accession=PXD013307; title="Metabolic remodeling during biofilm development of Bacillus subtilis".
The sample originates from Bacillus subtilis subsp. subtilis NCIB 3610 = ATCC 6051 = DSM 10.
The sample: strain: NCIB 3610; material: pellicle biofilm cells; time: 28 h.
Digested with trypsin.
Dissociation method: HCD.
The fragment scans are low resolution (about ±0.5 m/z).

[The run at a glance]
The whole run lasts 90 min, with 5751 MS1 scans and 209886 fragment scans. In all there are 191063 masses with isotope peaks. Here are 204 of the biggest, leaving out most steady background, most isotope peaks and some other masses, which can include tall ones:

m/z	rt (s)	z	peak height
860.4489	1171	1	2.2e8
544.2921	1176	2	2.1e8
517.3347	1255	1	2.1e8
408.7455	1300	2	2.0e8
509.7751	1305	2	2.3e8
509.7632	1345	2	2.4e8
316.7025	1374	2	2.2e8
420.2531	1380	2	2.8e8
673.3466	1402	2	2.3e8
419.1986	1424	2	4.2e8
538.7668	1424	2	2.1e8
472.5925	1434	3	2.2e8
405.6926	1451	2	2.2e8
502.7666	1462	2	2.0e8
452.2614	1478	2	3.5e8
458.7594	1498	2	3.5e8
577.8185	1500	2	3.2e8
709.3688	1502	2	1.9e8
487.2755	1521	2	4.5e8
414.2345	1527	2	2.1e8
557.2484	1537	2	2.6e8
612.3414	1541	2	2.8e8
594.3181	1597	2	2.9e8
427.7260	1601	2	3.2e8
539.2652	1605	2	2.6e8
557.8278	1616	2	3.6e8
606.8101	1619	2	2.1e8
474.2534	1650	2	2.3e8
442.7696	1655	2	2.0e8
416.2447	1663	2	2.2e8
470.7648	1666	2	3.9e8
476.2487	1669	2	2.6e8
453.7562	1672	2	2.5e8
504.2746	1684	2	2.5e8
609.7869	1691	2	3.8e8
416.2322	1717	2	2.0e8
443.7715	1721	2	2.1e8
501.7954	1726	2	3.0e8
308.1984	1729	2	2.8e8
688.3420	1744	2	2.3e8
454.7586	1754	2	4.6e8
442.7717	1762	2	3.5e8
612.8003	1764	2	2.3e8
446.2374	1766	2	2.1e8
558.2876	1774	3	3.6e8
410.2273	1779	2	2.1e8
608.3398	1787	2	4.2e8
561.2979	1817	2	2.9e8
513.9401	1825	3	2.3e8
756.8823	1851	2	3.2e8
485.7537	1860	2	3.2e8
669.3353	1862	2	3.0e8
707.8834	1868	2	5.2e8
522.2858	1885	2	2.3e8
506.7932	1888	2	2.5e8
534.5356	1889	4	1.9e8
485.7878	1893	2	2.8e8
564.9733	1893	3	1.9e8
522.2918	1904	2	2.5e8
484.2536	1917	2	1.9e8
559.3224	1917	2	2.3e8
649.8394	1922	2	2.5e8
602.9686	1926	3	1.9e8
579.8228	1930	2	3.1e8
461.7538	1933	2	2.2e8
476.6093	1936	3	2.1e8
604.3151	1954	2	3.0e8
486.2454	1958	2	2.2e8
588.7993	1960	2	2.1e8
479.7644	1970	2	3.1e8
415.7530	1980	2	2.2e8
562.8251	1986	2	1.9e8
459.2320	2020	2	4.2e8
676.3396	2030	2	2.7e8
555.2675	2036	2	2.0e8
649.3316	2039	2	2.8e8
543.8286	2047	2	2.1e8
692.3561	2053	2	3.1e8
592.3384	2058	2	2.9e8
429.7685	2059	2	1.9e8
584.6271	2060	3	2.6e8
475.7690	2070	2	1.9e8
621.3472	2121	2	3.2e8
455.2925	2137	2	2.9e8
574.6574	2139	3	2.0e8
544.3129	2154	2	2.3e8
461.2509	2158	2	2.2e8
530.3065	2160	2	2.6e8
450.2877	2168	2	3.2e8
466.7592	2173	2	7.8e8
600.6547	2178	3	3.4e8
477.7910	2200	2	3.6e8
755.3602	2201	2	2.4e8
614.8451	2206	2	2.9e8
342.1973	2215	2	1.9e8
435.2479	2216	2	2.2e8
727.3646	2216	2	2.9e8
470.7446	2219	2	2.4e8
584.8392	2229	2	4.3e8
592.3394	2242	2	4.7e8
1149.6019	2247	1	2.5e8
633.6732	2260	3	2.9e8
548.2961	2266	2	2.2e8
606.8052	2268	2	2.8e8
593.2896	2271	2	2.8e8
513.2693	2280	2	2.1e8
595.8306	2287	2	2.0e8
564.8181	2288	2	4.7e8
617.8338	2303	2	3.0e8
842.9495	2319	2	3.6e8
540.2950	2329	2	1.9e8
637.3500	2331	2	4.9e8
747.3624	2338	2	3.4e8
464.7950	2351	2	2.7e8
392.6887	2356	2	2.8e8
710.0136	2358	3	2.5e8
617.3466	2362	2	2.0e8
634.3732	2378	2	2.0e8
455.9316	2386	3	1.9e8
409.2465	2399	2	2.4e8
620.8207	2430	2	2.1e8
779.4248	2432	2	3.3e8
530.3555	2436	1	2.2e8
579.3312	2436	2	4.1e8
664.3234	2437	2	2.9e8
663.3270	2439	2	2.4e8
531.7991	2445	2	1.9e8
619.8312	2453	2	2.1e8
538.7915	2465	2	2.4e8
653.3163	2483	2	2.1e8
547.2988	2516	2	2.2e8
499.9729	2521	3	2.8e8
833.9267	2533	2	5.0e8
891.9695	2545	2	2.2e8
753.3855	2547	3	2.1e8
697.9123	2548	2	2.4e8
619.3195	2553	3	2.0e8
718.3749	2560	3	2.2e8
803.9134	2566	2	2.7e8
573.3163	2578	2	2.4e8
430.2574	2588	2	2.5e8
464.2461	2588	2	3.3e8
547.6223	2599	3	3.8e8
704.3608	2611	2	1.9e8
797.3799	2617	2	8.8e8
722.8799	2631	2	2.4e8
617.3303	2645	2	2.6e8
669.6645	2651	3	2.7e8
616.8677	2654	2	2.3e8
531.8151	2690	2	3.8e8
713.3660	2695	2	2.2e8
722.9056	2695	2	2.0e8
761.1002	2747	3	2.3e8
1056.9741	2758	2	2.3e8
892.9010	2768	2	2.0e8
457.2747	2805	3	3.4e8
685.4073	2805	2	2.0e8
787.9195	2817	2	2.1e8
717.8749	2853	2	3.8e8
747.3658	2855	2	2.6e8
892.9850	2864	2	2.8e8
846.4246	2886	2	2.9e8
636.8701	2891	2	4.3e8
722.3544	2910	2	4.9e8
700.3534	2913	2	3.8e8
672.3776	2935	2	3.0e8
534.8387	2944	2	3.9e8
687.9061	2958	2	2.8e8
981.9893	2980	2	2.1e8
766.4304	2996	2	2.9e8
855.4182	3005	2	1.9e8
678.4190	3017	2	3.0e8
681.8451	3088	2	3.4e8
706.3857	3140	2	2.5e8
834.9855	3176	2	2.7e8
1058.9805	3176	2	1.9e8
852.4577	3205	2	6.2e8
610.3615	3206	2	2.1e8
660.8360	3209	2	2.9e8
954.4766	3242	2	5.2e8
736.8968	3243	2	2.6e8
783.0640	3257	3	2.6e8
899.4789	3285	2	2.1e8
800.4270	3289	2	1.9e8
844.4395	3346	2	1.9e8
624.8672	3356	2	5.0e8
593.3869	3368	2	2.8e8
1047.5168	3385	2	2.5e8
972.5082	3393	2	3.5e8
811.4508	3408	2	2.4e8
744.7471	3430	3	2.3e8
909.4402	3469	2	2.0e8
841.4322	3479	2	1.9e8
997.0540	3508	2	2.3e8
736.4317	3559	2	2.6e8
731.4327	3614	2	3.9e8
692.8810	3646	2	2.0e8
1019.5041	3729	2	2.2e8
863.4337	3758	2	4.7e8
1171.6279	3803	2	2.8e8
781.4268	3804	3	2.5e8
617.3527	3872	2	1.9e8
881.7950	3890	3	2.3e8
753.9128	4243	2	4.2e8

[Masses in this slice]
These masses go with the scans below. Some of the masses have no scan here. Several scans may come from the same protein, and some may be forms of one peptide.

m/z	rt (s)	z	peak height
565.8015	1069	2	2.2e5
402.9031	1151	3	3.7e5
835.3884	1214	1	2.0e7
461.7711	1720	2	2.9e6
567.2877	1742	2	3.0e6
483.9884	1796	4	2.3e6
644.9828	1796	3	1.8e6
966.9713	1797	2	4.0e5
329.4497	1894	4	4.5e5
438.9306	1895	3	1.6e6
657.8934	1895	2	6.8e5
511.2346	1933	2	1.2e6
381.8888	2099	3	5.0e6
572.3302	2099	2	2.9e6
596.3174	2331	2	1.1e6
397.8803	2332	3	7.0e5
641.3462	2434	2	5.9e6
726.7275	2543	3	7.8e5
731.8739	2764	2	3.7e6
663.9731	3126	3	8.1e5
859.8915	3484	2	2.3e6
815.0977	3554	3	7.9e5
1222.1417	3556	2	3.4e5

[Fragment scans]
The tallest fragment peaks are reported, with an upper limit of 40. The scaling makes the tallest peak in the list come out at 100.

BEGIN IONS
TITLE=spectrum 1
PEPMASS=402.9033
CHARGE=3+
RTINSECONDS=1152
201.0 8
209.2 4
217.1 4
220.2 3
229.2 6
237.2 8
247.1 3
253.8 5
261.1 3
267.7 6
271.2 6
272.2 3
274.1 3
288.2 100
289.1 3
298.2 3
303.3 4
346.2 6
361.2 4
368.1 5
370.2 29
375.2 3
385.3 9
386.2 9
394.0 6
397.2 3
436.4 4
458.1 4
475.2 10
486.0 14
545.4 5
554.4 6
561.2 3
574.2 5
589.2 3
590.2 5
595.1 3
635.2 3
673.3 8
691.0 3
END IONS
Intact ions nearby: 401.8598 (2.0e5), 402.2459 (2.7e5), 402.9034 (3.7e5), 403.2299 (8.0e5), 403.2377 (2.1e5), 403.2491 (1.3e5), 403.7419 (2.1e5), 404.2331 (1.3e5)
Annotation: no assignments
Peptide: unassigned

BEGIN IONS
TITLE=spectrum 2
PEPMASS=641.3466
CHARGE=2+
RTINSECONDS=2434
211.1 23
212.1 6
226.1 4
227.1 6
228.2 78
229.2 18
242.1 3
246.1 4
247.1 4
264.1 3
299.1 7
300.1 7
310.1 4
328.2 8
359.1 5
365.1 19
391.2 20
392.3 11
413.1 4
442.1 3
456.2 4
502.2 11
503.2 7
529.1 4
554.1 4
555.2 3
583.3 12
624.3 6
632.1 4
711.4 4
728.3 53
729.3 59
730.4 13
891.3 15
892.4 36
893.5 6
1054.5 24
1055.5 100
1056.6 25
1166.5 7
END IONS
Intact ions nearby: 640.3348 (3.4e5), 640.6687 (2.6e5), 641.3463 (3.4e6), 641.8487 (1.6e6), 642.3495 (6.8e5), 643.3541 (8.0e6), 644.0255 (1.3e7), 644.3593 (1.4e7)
Annotation: 228.2 [b2], 728.3 [y6], 1054.5 [y8], 211.1 [b2-17], 391.2 [b3], 365.1 [y6^2+], 891.3 [y7], 502.2 [y4], 711.4 [y6-17], 554.1 [b4]
Peptide: VQYYPETLIR, good, 90%
Protein: Peptidoglycan-N-acetylmuramic acid deacetylase PdaC (pdaC, O34798)

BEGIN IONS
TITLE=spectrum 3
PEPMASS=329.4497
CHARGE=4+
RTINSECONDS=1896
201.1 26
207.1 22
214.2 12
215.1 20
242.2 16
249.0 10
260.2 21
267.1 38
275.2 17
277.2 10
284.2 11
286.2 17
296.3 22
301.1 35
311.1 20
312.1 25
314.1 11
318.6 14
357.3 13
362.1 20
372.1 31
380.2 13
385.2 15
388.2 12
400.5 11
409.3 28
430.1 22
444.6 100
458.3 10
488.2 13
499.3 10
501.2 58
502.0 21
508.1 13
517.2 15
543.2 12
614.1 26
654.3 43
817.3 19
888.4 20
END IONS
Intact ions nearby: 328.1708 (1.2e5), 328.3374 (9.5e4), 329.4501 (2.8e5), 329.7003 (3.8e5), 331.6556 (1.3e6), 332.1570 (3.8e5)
Annotation: 444.6 [y7^2+], 501.2 [y8^2+], 654.3 [y5], 372.1 [y9^3+], 409.3 [y6^2+ or b4-18], 201.1 [b2], 888.4 [y7], 817.3 [y6], 286.2 [a3], 275.2 [y2], 517.2 [y4], 388.2 [y3], 314.1 [b3], 499.3 [y4-18]
Peptide: LSLIAYHELKK, firm, 99%
Protein: Peptidoglycan-N-acetylmuramic acid deacetylase PdaC (pdaC, O34798)

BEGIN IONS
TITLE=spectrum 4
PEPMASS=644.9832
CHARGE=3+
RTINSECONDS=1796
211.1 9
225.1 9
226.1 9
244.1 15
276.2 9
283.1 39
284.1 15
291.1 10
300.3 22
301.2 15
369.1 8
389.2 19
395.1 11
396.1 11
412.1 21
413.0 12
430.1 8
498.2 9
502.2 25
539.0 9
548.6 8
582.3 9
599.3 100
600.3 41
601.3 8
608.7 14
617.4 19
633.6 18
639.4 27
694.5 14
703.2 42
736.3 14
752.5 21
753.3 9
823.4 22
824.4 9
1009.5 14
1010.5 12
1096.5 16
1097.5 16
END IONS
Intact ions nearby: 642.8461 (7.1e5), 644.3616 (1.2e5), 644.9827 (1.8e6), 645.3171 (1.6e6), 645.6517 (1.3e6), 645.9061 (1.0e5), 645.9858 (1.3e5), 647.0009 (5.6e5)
Annotation: 599.3 [y5], 703.2 [y12^2+], 600.3 [y5 iso1], 283.1 [b3-18], 502.2 [y4], 300.3 [y5^2+], 823.4 [y7], 752.5 [y13^2+], 389.2 [y3], 617.4 [y10^2+], 1096.5 [y9], 736.3 [y6], 1009.5 [y8], 824.4 [y7 iso1], 276.2 [y2], 582.3 [y5-17], 430.1 [b4], 548.6 [y9^2+]
Peptide: EGNEVGNHSWSHPLLTR, firm, 99%
Protein: Peptidoglycan-N-acetylmuramic acid deacetylase PdaC (pdaC, O34798)

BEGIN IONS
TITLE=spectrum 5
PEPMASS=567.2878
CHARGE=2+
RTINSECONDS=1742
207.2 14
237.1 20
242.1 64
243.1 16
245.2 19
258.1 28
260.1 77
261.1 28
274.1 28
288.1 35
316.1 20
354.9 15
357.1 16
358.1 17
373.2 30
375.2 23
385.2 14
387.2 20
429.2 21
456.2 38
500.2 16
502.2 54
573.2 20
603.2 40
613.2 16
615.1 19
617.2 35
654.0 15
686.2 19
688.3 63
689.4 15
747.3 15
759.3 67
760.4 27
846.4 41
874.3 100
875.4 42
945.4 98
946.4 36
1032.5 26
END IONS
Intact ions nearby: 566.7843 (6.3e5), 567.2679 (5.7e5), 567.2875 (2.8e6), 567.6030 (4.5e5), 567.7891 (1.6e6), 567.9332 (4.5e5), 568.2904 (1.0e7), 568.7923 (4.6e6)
Annotation: 874.3 [y8 or b9], 945.4 [y9], 260.1 [y2], 759.3 [y7], 242.1 [y2-18 or b3-18], 688.3 [y6], 502.2 [y4], 946.4 [y9 iso1], 617.2 [y5], 373.2 [y3], 760.4 [y7 iso1], 1032.5 [y10], 375.2 [b4], 358.1 [b4-17], 357.1 [b4-18], 689.4 [y6 iso1]
Peptide: TSADAADEIIK, firm, 99%
Protein: Peptidoglycan-N-acetylmuramic acid deacetylase PdaC (pdaC, O34798)

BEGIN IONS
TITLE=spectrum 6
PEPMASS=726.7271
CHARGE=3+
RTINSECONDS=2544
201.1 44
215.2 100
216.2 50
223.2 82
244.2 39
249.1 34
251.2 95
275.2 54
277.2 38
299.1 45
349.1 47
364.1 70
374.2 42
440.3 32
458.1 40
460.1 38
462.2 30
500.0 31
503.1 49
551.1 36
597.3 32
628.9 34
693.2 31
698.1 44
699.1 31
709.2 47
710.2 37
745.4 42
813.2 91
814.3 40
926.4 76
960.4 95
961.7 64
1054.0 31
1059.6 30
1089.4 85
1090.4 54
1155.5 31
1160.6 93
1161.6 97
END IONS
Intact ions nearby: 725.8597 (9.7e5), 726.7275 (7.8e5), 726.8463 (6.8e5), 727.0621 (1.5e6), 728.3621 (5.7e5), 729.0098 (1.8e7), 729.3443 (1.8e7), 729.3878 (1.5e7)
Annotation: 215.2 [b2], 960.4 [y8], 1160.6 [y10], 275.2 [y2], 745.4 [y6], 374.2 [y3], 458.1 [b4], 1059.6 [y9]
Peptide: LTDQGYQLVTVSQLEEVKK, firm, 99%
Protein: Peptidoglycan-N-acetylmuramic acid deacetylase PdaC (pdaC, O34798)

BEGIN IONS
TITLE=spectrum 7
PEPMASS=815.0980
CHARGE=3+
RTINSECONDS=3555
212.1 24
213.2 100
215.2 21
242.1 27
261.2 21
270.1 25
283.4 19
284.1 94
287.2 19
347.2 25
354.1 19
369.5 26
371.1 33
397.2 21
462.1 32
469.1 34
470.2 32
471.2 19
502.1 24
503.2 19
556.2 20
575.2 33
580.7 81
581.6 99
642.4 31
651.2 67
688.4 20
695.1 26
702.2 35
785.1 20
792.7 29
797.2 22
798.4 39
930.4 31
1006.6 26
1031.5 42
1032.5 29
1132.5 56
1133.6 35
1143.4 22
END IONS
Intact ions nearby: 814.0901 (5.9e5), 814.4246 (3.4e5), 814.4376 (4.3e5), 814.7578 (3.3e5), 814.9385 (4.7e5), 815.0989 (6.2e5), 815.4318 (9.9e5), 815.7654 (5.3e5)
Annotation: 213.2 [b2], 284.1 [b3], 651.2 [y12^2+], 1132.5 [y10], 1031.5 [y9], 798.4 [y7-18], 1133.6 [y10 iso1], 575.2 [y5], 462.1 [y4], 930.4 [y8], 1032.5 [y9 iso1], 242.1 [y2-18], 347.2 [y3], 1143.4 [b11], 397.2 [b4], 688.4 [y6], 785.1 [y15^2+]
Peptide: VIALTFDDGPNPATTNQILDSLK, firm, 99%
Protein: Peptidoglycan-N-acetylmuramic acid deacetylase PdaC (pdaC, O34798)

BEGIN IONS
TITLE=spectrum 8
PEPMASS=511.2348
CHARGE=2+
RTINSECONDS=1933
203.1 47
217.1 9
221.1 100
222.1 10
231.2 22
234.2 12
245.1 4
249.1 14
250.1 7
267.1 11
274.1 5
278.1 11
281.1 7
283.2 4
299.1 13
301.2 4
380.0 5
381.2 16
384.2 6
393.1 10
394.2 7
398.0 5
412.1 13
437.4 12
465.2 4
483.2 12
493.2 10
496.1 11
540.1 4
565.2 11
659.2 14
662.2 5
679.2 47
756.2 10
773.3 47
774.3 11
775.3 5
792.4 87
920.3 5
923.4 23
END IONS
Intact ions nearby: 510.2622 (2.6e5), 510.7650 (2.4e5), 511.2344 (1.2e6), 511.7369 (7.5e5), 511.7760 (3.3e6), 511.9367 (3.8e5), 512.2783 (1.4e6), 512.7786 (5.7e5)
Annotation: 221.1 [a2], 773.3 [y6], 231.2 [b2-18], 381.2 [y3], 659.2 [y5], 249.1 [b2], 234.2 [y2], 774.3 [y6 iso1], 496.1 [y4], 756.2 [y6-17], 217.1 [y2-17], 920.3 [y7]
Peptide: TFNYDFSK, firm, 99%
Protein: Peptidoglycan-N-acetylmuramic acid deacetylase PdaC (pdaC, O34798)

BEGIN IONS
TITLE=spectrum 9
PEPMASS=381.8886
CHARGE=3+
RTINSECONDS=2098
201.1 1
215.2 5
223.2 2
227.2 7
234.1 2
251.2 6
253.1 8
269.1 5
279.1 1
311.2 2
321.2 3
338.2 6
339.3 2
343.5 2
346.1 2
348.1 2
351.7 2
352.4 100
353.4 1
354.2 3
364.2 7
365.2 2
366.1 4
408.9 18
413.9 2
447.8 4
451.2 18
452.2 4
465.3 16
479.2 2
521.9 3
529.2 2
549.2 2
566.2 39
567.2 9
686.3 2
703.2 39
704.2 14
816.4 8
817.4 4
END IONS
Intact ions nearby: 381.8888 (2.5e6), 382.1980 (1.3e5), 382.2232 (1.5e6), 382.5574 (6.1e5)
Annotation: 352.4 [y5^2+], 703.2 [y5], 566.2 [y4], 408.9 [y6^2+], 451.2 [y3], 465.3 [y7^2+], 704.2 [y5 iso1], 567.2 [y4 iso1], 816.4 [y6], 215.2 [b2], 452.2 [y3 iso1], 817.4 [y6 iso1], 521.9 [y8^2+], 321.2 [y2-17]
Peptide: TILIHDIYR, firm, 99%
Protein: Peptidoglycan-N-acetylmuramic acid deacetylase PdaC (pdaC, O34798)

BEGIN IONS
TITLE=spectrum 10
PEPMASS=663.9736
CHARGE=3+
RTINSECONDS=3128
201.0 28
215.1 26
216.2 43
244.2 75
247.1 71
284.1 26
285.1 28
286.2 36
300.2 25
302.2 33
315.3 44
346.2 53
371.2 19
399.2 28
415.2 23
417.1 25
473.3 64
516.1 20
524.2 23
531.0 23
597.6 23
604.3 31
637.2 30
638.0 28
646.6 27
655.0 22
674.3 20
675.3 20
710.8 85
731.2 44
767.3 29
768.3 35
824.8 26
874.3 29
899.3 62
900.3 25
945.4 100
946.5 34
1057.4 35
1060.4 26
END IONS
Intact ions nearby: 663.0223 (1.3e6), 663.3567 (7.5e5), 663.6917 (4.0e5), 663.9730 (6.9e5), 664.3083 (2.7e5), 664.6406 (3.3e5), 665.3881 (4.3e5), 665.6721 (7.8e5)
Annotation: 945.4 [y7], 247.1 [b2], 473.3 [y7^2+], 346.2 [b3], 731.2 [y11^2+], 946.5 [y7 iso1], 604.3 [y4], 399.2 [b4-18], 1060.4 [y8], 417.1 [b4], 531.0 [y8^2+]
Peptide: MDVALWDVDPEDWKDR, firm, 99%
Protein: Peptidoglycan-N-acetylmuramic acid deacetylase PdaC (pdaC, O34798)

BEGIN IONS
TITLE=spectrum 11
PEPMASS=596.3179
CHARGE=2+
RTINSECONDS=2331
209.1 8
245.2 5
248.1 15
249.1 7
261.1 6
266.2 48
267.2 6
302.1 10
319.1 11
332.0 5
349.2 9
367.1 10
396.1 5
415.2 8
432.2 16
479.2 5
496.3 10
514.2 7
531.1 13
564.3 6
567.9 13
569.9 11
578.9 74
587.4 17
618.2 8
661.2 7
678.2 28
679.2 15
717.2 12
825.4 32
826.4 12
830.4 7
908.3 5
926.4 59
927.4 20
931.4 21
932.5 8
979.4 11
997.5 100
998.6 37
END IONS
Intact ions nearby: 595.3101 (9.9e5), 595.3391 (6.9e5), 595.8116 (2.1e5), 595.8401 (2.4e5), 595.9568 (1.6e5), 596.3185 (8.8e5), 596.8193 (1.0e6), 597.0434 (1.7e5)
Annotation: 997.5 [y9], 926.4 [y8], 266.2 [y5^2+ or b3], 998.6 [y9 iso1], 825.4 [y7], 678.2 [y6], 927.4 [y8 iso1], 587.4 [precursor-18^2+], 432.2 [y4], 679.2 [y6 iso1], 248.1 [b3-18], 567.9 [y10^2+], 531.1 [y5], 826.4 [y7 iso1], 319.1 [y3], 979.4 [y9-18], 367.1 [b4], 302.1 [y3-17], 349.2 [b4-18], 415.2 [y4-17], 514.2 [b5], 661.2 [b6], 245.2 [y2-17], 908.3 [y8-18]
Peptide: GHATFFVLGSR, firm, 99%
Protein: Peptidoglycan-N-acetylmuramic acid deacetylase PdaC (pdaC, O34798)

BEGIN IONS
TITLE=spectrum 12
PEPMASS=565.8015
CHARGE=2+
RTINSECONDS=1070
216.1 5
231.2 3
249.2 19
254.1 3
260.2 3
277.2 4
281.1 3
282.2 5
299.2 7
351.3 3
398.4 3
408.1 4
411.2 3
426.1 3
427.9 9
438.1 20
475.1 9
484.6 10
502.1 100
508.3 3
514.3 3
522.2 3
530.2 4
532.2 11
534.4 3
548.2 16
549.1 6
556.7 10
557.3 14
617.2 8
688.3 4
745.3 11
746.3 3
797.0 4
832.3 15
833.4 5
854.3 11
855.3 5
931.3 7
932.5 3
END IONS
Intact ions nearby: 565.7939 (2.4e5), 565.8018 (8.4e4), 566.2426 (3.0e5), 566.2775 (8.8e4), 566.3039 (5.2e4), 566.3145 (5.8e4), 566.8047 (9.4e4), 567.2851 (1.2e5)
Annotation: 249.2 [a2], 854.3 [y9], 532.2 [y5], 556.7 [precursor-18^2+], 427.9 [y9^2+], 475.1 [y4], 855.3 [y9 iso1], 277.2 [b2], 514.3 [y5-18]
Peptide: YIGGAHGQTVK, firm, 99%
Protein: Peptidoglycan-N-acetylmuramic acid deacetylase PdaC (pdaC, O34798)

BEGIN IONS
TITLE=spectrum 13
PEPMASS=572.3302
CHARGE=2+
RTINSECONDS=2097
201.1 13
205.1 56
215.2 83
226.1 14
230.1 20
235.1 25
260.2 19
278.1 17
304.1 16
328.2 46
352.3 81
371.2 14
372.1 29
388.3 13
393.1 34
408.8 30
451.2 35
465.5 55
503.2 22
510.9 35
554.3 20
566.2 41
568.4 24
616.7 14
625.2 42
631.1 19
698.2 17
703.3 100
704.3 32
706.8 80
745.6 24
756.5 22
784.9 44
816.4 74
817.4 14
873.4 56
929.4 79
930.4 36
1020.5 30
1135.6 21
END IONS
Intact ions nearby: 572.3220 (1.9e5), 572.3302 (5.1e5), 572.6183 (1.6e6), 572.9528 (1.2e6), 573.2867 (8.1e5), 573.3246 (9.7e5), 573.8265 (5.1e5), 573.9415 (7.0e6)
The same neutral mass as scan 9, in a different charge state and at about the same time. Shared peaks include scan 9's b2, y3, y4, y5, y5^2+, y6, y6^2+ and y7^2+.
Annotation: 703.3 [y5], 215.2 [b2], 352.3 [y5^2+], 929.4 [y7], 816.4 [y6], 465.5 [y7^2+], 328.2 [b3], 566.2 [y4], 930.4 [y7 iso1], 451.2 [y3], 704.3 [y5 iso1], 408.8 [y6^2+], 817.4 [y6 iso1]
Peptide: TILIHDIYR, firm, 99%
Protein: Peptidoglycan-N-acetylmuramic acid deacetylase PdaC (pdaC, O34798)

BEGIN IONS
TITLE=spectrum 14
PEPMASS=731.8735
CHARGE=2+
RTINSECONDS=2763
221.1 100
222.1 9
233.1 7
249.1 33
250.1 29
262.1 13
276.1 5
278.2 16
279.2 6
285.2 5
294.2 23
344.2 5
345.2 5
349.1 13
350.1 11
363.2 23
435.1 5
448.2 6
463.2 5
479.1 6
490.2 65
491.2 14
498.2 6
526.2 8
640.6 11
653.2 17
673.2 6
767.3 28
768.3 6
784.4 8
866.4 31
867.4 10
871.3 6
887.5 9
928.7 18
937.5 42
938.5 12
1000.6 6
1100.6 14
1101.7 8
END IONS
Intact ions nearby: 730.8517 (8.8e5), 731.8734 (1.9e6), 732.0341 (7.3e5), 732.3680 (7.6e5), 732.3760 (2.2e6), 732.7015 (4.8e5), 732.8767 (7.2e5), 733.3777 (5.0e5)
Annotation: 221.1 [a2], 490.2 [y4], 937.5 [y8], 249.1 [b2], 866.4 [y7], 767.3 [y6], 294.2 [y2], 363.2 [b3], 653.2 [y5], 1100.6 [y9], 491.2 [y4 iso1], 938.5 [y8 iso1], 867.4 [y7 iso1], 1101.7 [y9 iso1], 526.2 [b4], 768.3 [y6 iso1], 498.2 [a4], 276.1 [y2-18]
Peptide: TFNYAVNYPVFK, firm, 99%
Protein: Peptidoglycan-N-acetylmuramic acid deacetylase PdaC (pdaC, O34798)

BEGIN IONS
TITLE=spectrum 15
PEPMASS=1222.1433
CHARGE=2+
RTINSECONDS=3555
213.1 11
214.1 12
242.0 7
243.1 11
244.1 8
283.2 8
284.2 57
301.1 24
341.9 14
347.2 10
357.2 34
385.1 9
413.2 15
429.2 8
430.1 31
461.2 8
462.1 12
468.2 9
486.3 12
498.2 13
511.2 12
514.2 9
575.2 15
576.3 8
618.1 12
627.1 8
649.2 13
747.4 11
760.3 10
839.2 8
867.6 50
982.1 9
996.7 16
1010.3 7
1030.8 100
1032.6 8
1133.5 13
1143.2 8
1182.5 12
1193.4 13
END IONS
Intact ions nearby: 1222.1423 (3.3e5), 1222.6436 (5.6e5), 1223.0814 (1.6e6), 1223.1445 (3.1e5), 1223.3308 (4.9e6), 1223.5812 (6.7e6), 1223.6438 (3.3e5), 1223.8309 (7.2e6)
Same neutral mass as scan 7, in a different charge state and at about the same time. Shared peaks include scan 7's b2, b3, y3, y4 and y5.
Annotation: 284.2 [b3], 575.2 [y5], 498.2 [b5], 462.1 [y4], 747.4 [y14-18^2+], 243.1 [y2-17], 213.1 [b2], 760.3 [b7], 347.2 [y3], 242.0 [y2-18]
Peptide: VIALTFDDGPNPATTNQILDSLK, good, 90%
Protein: Peptidoglycan-N-acetylmuramic acid deacetylase PdaC (pdaC, O34798)

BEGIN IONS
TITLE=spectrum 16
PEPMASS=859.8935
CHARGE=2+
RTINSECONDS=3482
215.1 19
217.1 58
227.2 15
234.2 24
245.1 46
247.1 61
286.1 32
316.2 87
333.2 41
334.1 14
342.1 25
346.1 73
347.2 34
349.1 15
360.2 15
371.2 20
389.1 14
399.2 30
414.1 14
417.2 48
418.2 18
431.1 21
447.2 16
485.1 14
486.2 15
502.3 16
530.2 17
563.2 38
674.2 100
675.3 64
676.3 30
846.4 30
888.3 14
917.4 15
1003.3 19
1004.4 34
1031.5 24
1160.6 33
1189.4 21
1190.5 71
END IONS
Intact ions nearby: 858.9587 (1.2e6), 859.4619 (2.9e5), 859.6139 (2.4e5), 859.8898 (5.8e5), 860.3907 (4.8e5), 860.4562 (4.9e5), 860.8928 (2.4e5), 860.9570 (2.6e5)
Relative to scan 10, this peptide measures about 271.13 Da lighter. The peaks in common include scan 10's b2, b3 and b4. Moved by the same mass: scan 10's y4 to 333.2 (y2 here), y7 to 674.2 (y5 here).
Annotation: 674.2 [y5], 316.2 [y2-17], 346.1 [b3], 247.1 [b2], 417.2 [b4], 333.2 [y2], 399.2 [b4-18], 1189.4 [y9], 431.1 [y3-17], 1003.3 [y8], 418.2 [b4 iso1], 530.2 [b5], 502.3 [a5 or y8^2+], 888.3 [y7], 389.1 [a4]
Peptide: MDVALWDVDPEDWK, firm, 99%
Protein: Peptidoglycan-N-acetylmuramic acid deacetylase PdaC (pdaC, O34798)

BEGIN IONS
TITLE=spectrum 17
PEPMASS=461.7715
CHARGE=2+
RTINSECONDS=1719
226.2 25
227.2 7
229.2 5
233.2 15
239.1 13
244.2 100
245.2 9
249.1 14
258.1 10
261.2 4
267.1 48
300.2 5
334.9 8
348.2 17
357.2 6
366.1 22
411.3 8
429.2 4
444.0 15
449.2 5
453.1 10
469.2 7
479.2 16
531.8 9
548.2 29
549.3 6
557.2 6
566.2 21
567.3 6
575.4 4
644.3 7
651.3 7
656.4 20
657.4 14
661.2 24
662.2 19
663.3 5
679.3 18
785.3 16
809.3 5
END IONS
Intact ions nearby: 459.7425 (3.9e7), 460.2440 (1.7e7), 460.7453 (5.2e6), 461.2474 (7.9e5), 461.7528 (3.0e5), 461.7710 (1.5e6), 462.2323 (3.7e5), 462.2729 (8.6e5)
Annotation: 244.2 [y2], 267.1 [b2], 548.2 [b5-18], 226.2 [y2-18], 661.2 [b6-18], 366.1 [b3], 566.2 [b5], 656.4 [y6], 679.3 [b6], 348.2 [b3-18], 479.2 [b4], 785.3 [y7], 444.0 [y4], 249.1 [b2-18], 239.1 [a2], 651.3 [a6], 557.2 [y5], 549.3 [b5-18 iso1], 357.2 [y3], 567.3 [b5 iso1]
Peptide: HEVISLPK, firm, 99%
Protein: Peptidoglycan-N-acetylmuramic acid deacetylase PdaC (pdaC, O34798)

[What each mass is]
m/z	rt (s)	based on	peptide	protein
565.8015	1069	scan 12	YIGGAHGQTVK	pdaC
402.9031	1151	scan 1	not assigned	-
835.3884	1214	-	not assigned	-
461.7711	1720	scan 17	HEVISLPK	pdaC
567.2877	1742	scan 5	TSADAADEIIK	pdaC
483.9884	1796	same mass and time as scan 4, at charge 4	EGNEVGNHSWSHPLLTR	pdaC
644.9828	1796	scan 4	EGNEVGNHSWSHPLLTR	pdaC
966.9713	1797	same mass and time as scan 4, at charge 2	EGNEVGNHSWSHPLLTR	pdaC
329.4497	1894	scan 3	LSLIAYHELKK	pdaC
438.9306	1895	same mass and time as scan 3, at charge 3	LSLIAYHELKK	pdaC
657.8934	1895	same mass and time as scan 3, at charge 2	LSLIAYHELKK	pdaC
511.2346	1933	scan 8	TFNYDFSK	pdaC
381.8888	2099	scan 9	TILIHDIYR	pdaC
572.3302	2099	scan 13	TILIHDIYR	pdaC
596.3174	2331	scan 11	GHATFFVLGSR	pdaC
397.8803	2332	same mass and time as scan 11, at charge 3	GHATFFVLGSR	pdaC
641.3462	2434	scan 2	VQYYPETLIR	pdaC
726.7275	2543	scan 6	LTDQGYQLVTVSQLEEVKK	pdaC
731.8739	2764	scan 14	TFNYAVNYPVFK	pdaC
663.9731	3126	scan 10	MDVALWDVDPEDWKDR	pdaC
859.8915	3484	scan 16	MDVALWDVDPEDWK	pdaC
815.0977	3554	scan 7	VIALTFDDGPNPATTNQILDSLK	pdaC
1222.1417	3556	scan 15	VIALTFDDGPNPATTNQILDSLK	pdaC

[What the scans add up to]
- Scans 2, 3, 4, 5, 6, 7, 8, 9, 10, 11, 12, 13, 14, 15, 16 and 17: 14 peptides of Peptidoglycan-N-acetylmuramic acid deacetylase PdaC (pdaC, O34798). These scans cover residues 59-70, 130-140, 142-149, 169-179, 262-269, 279-301, 305-325, 329-345, 390-405, 423-442 and 444-462 of its 467 residues.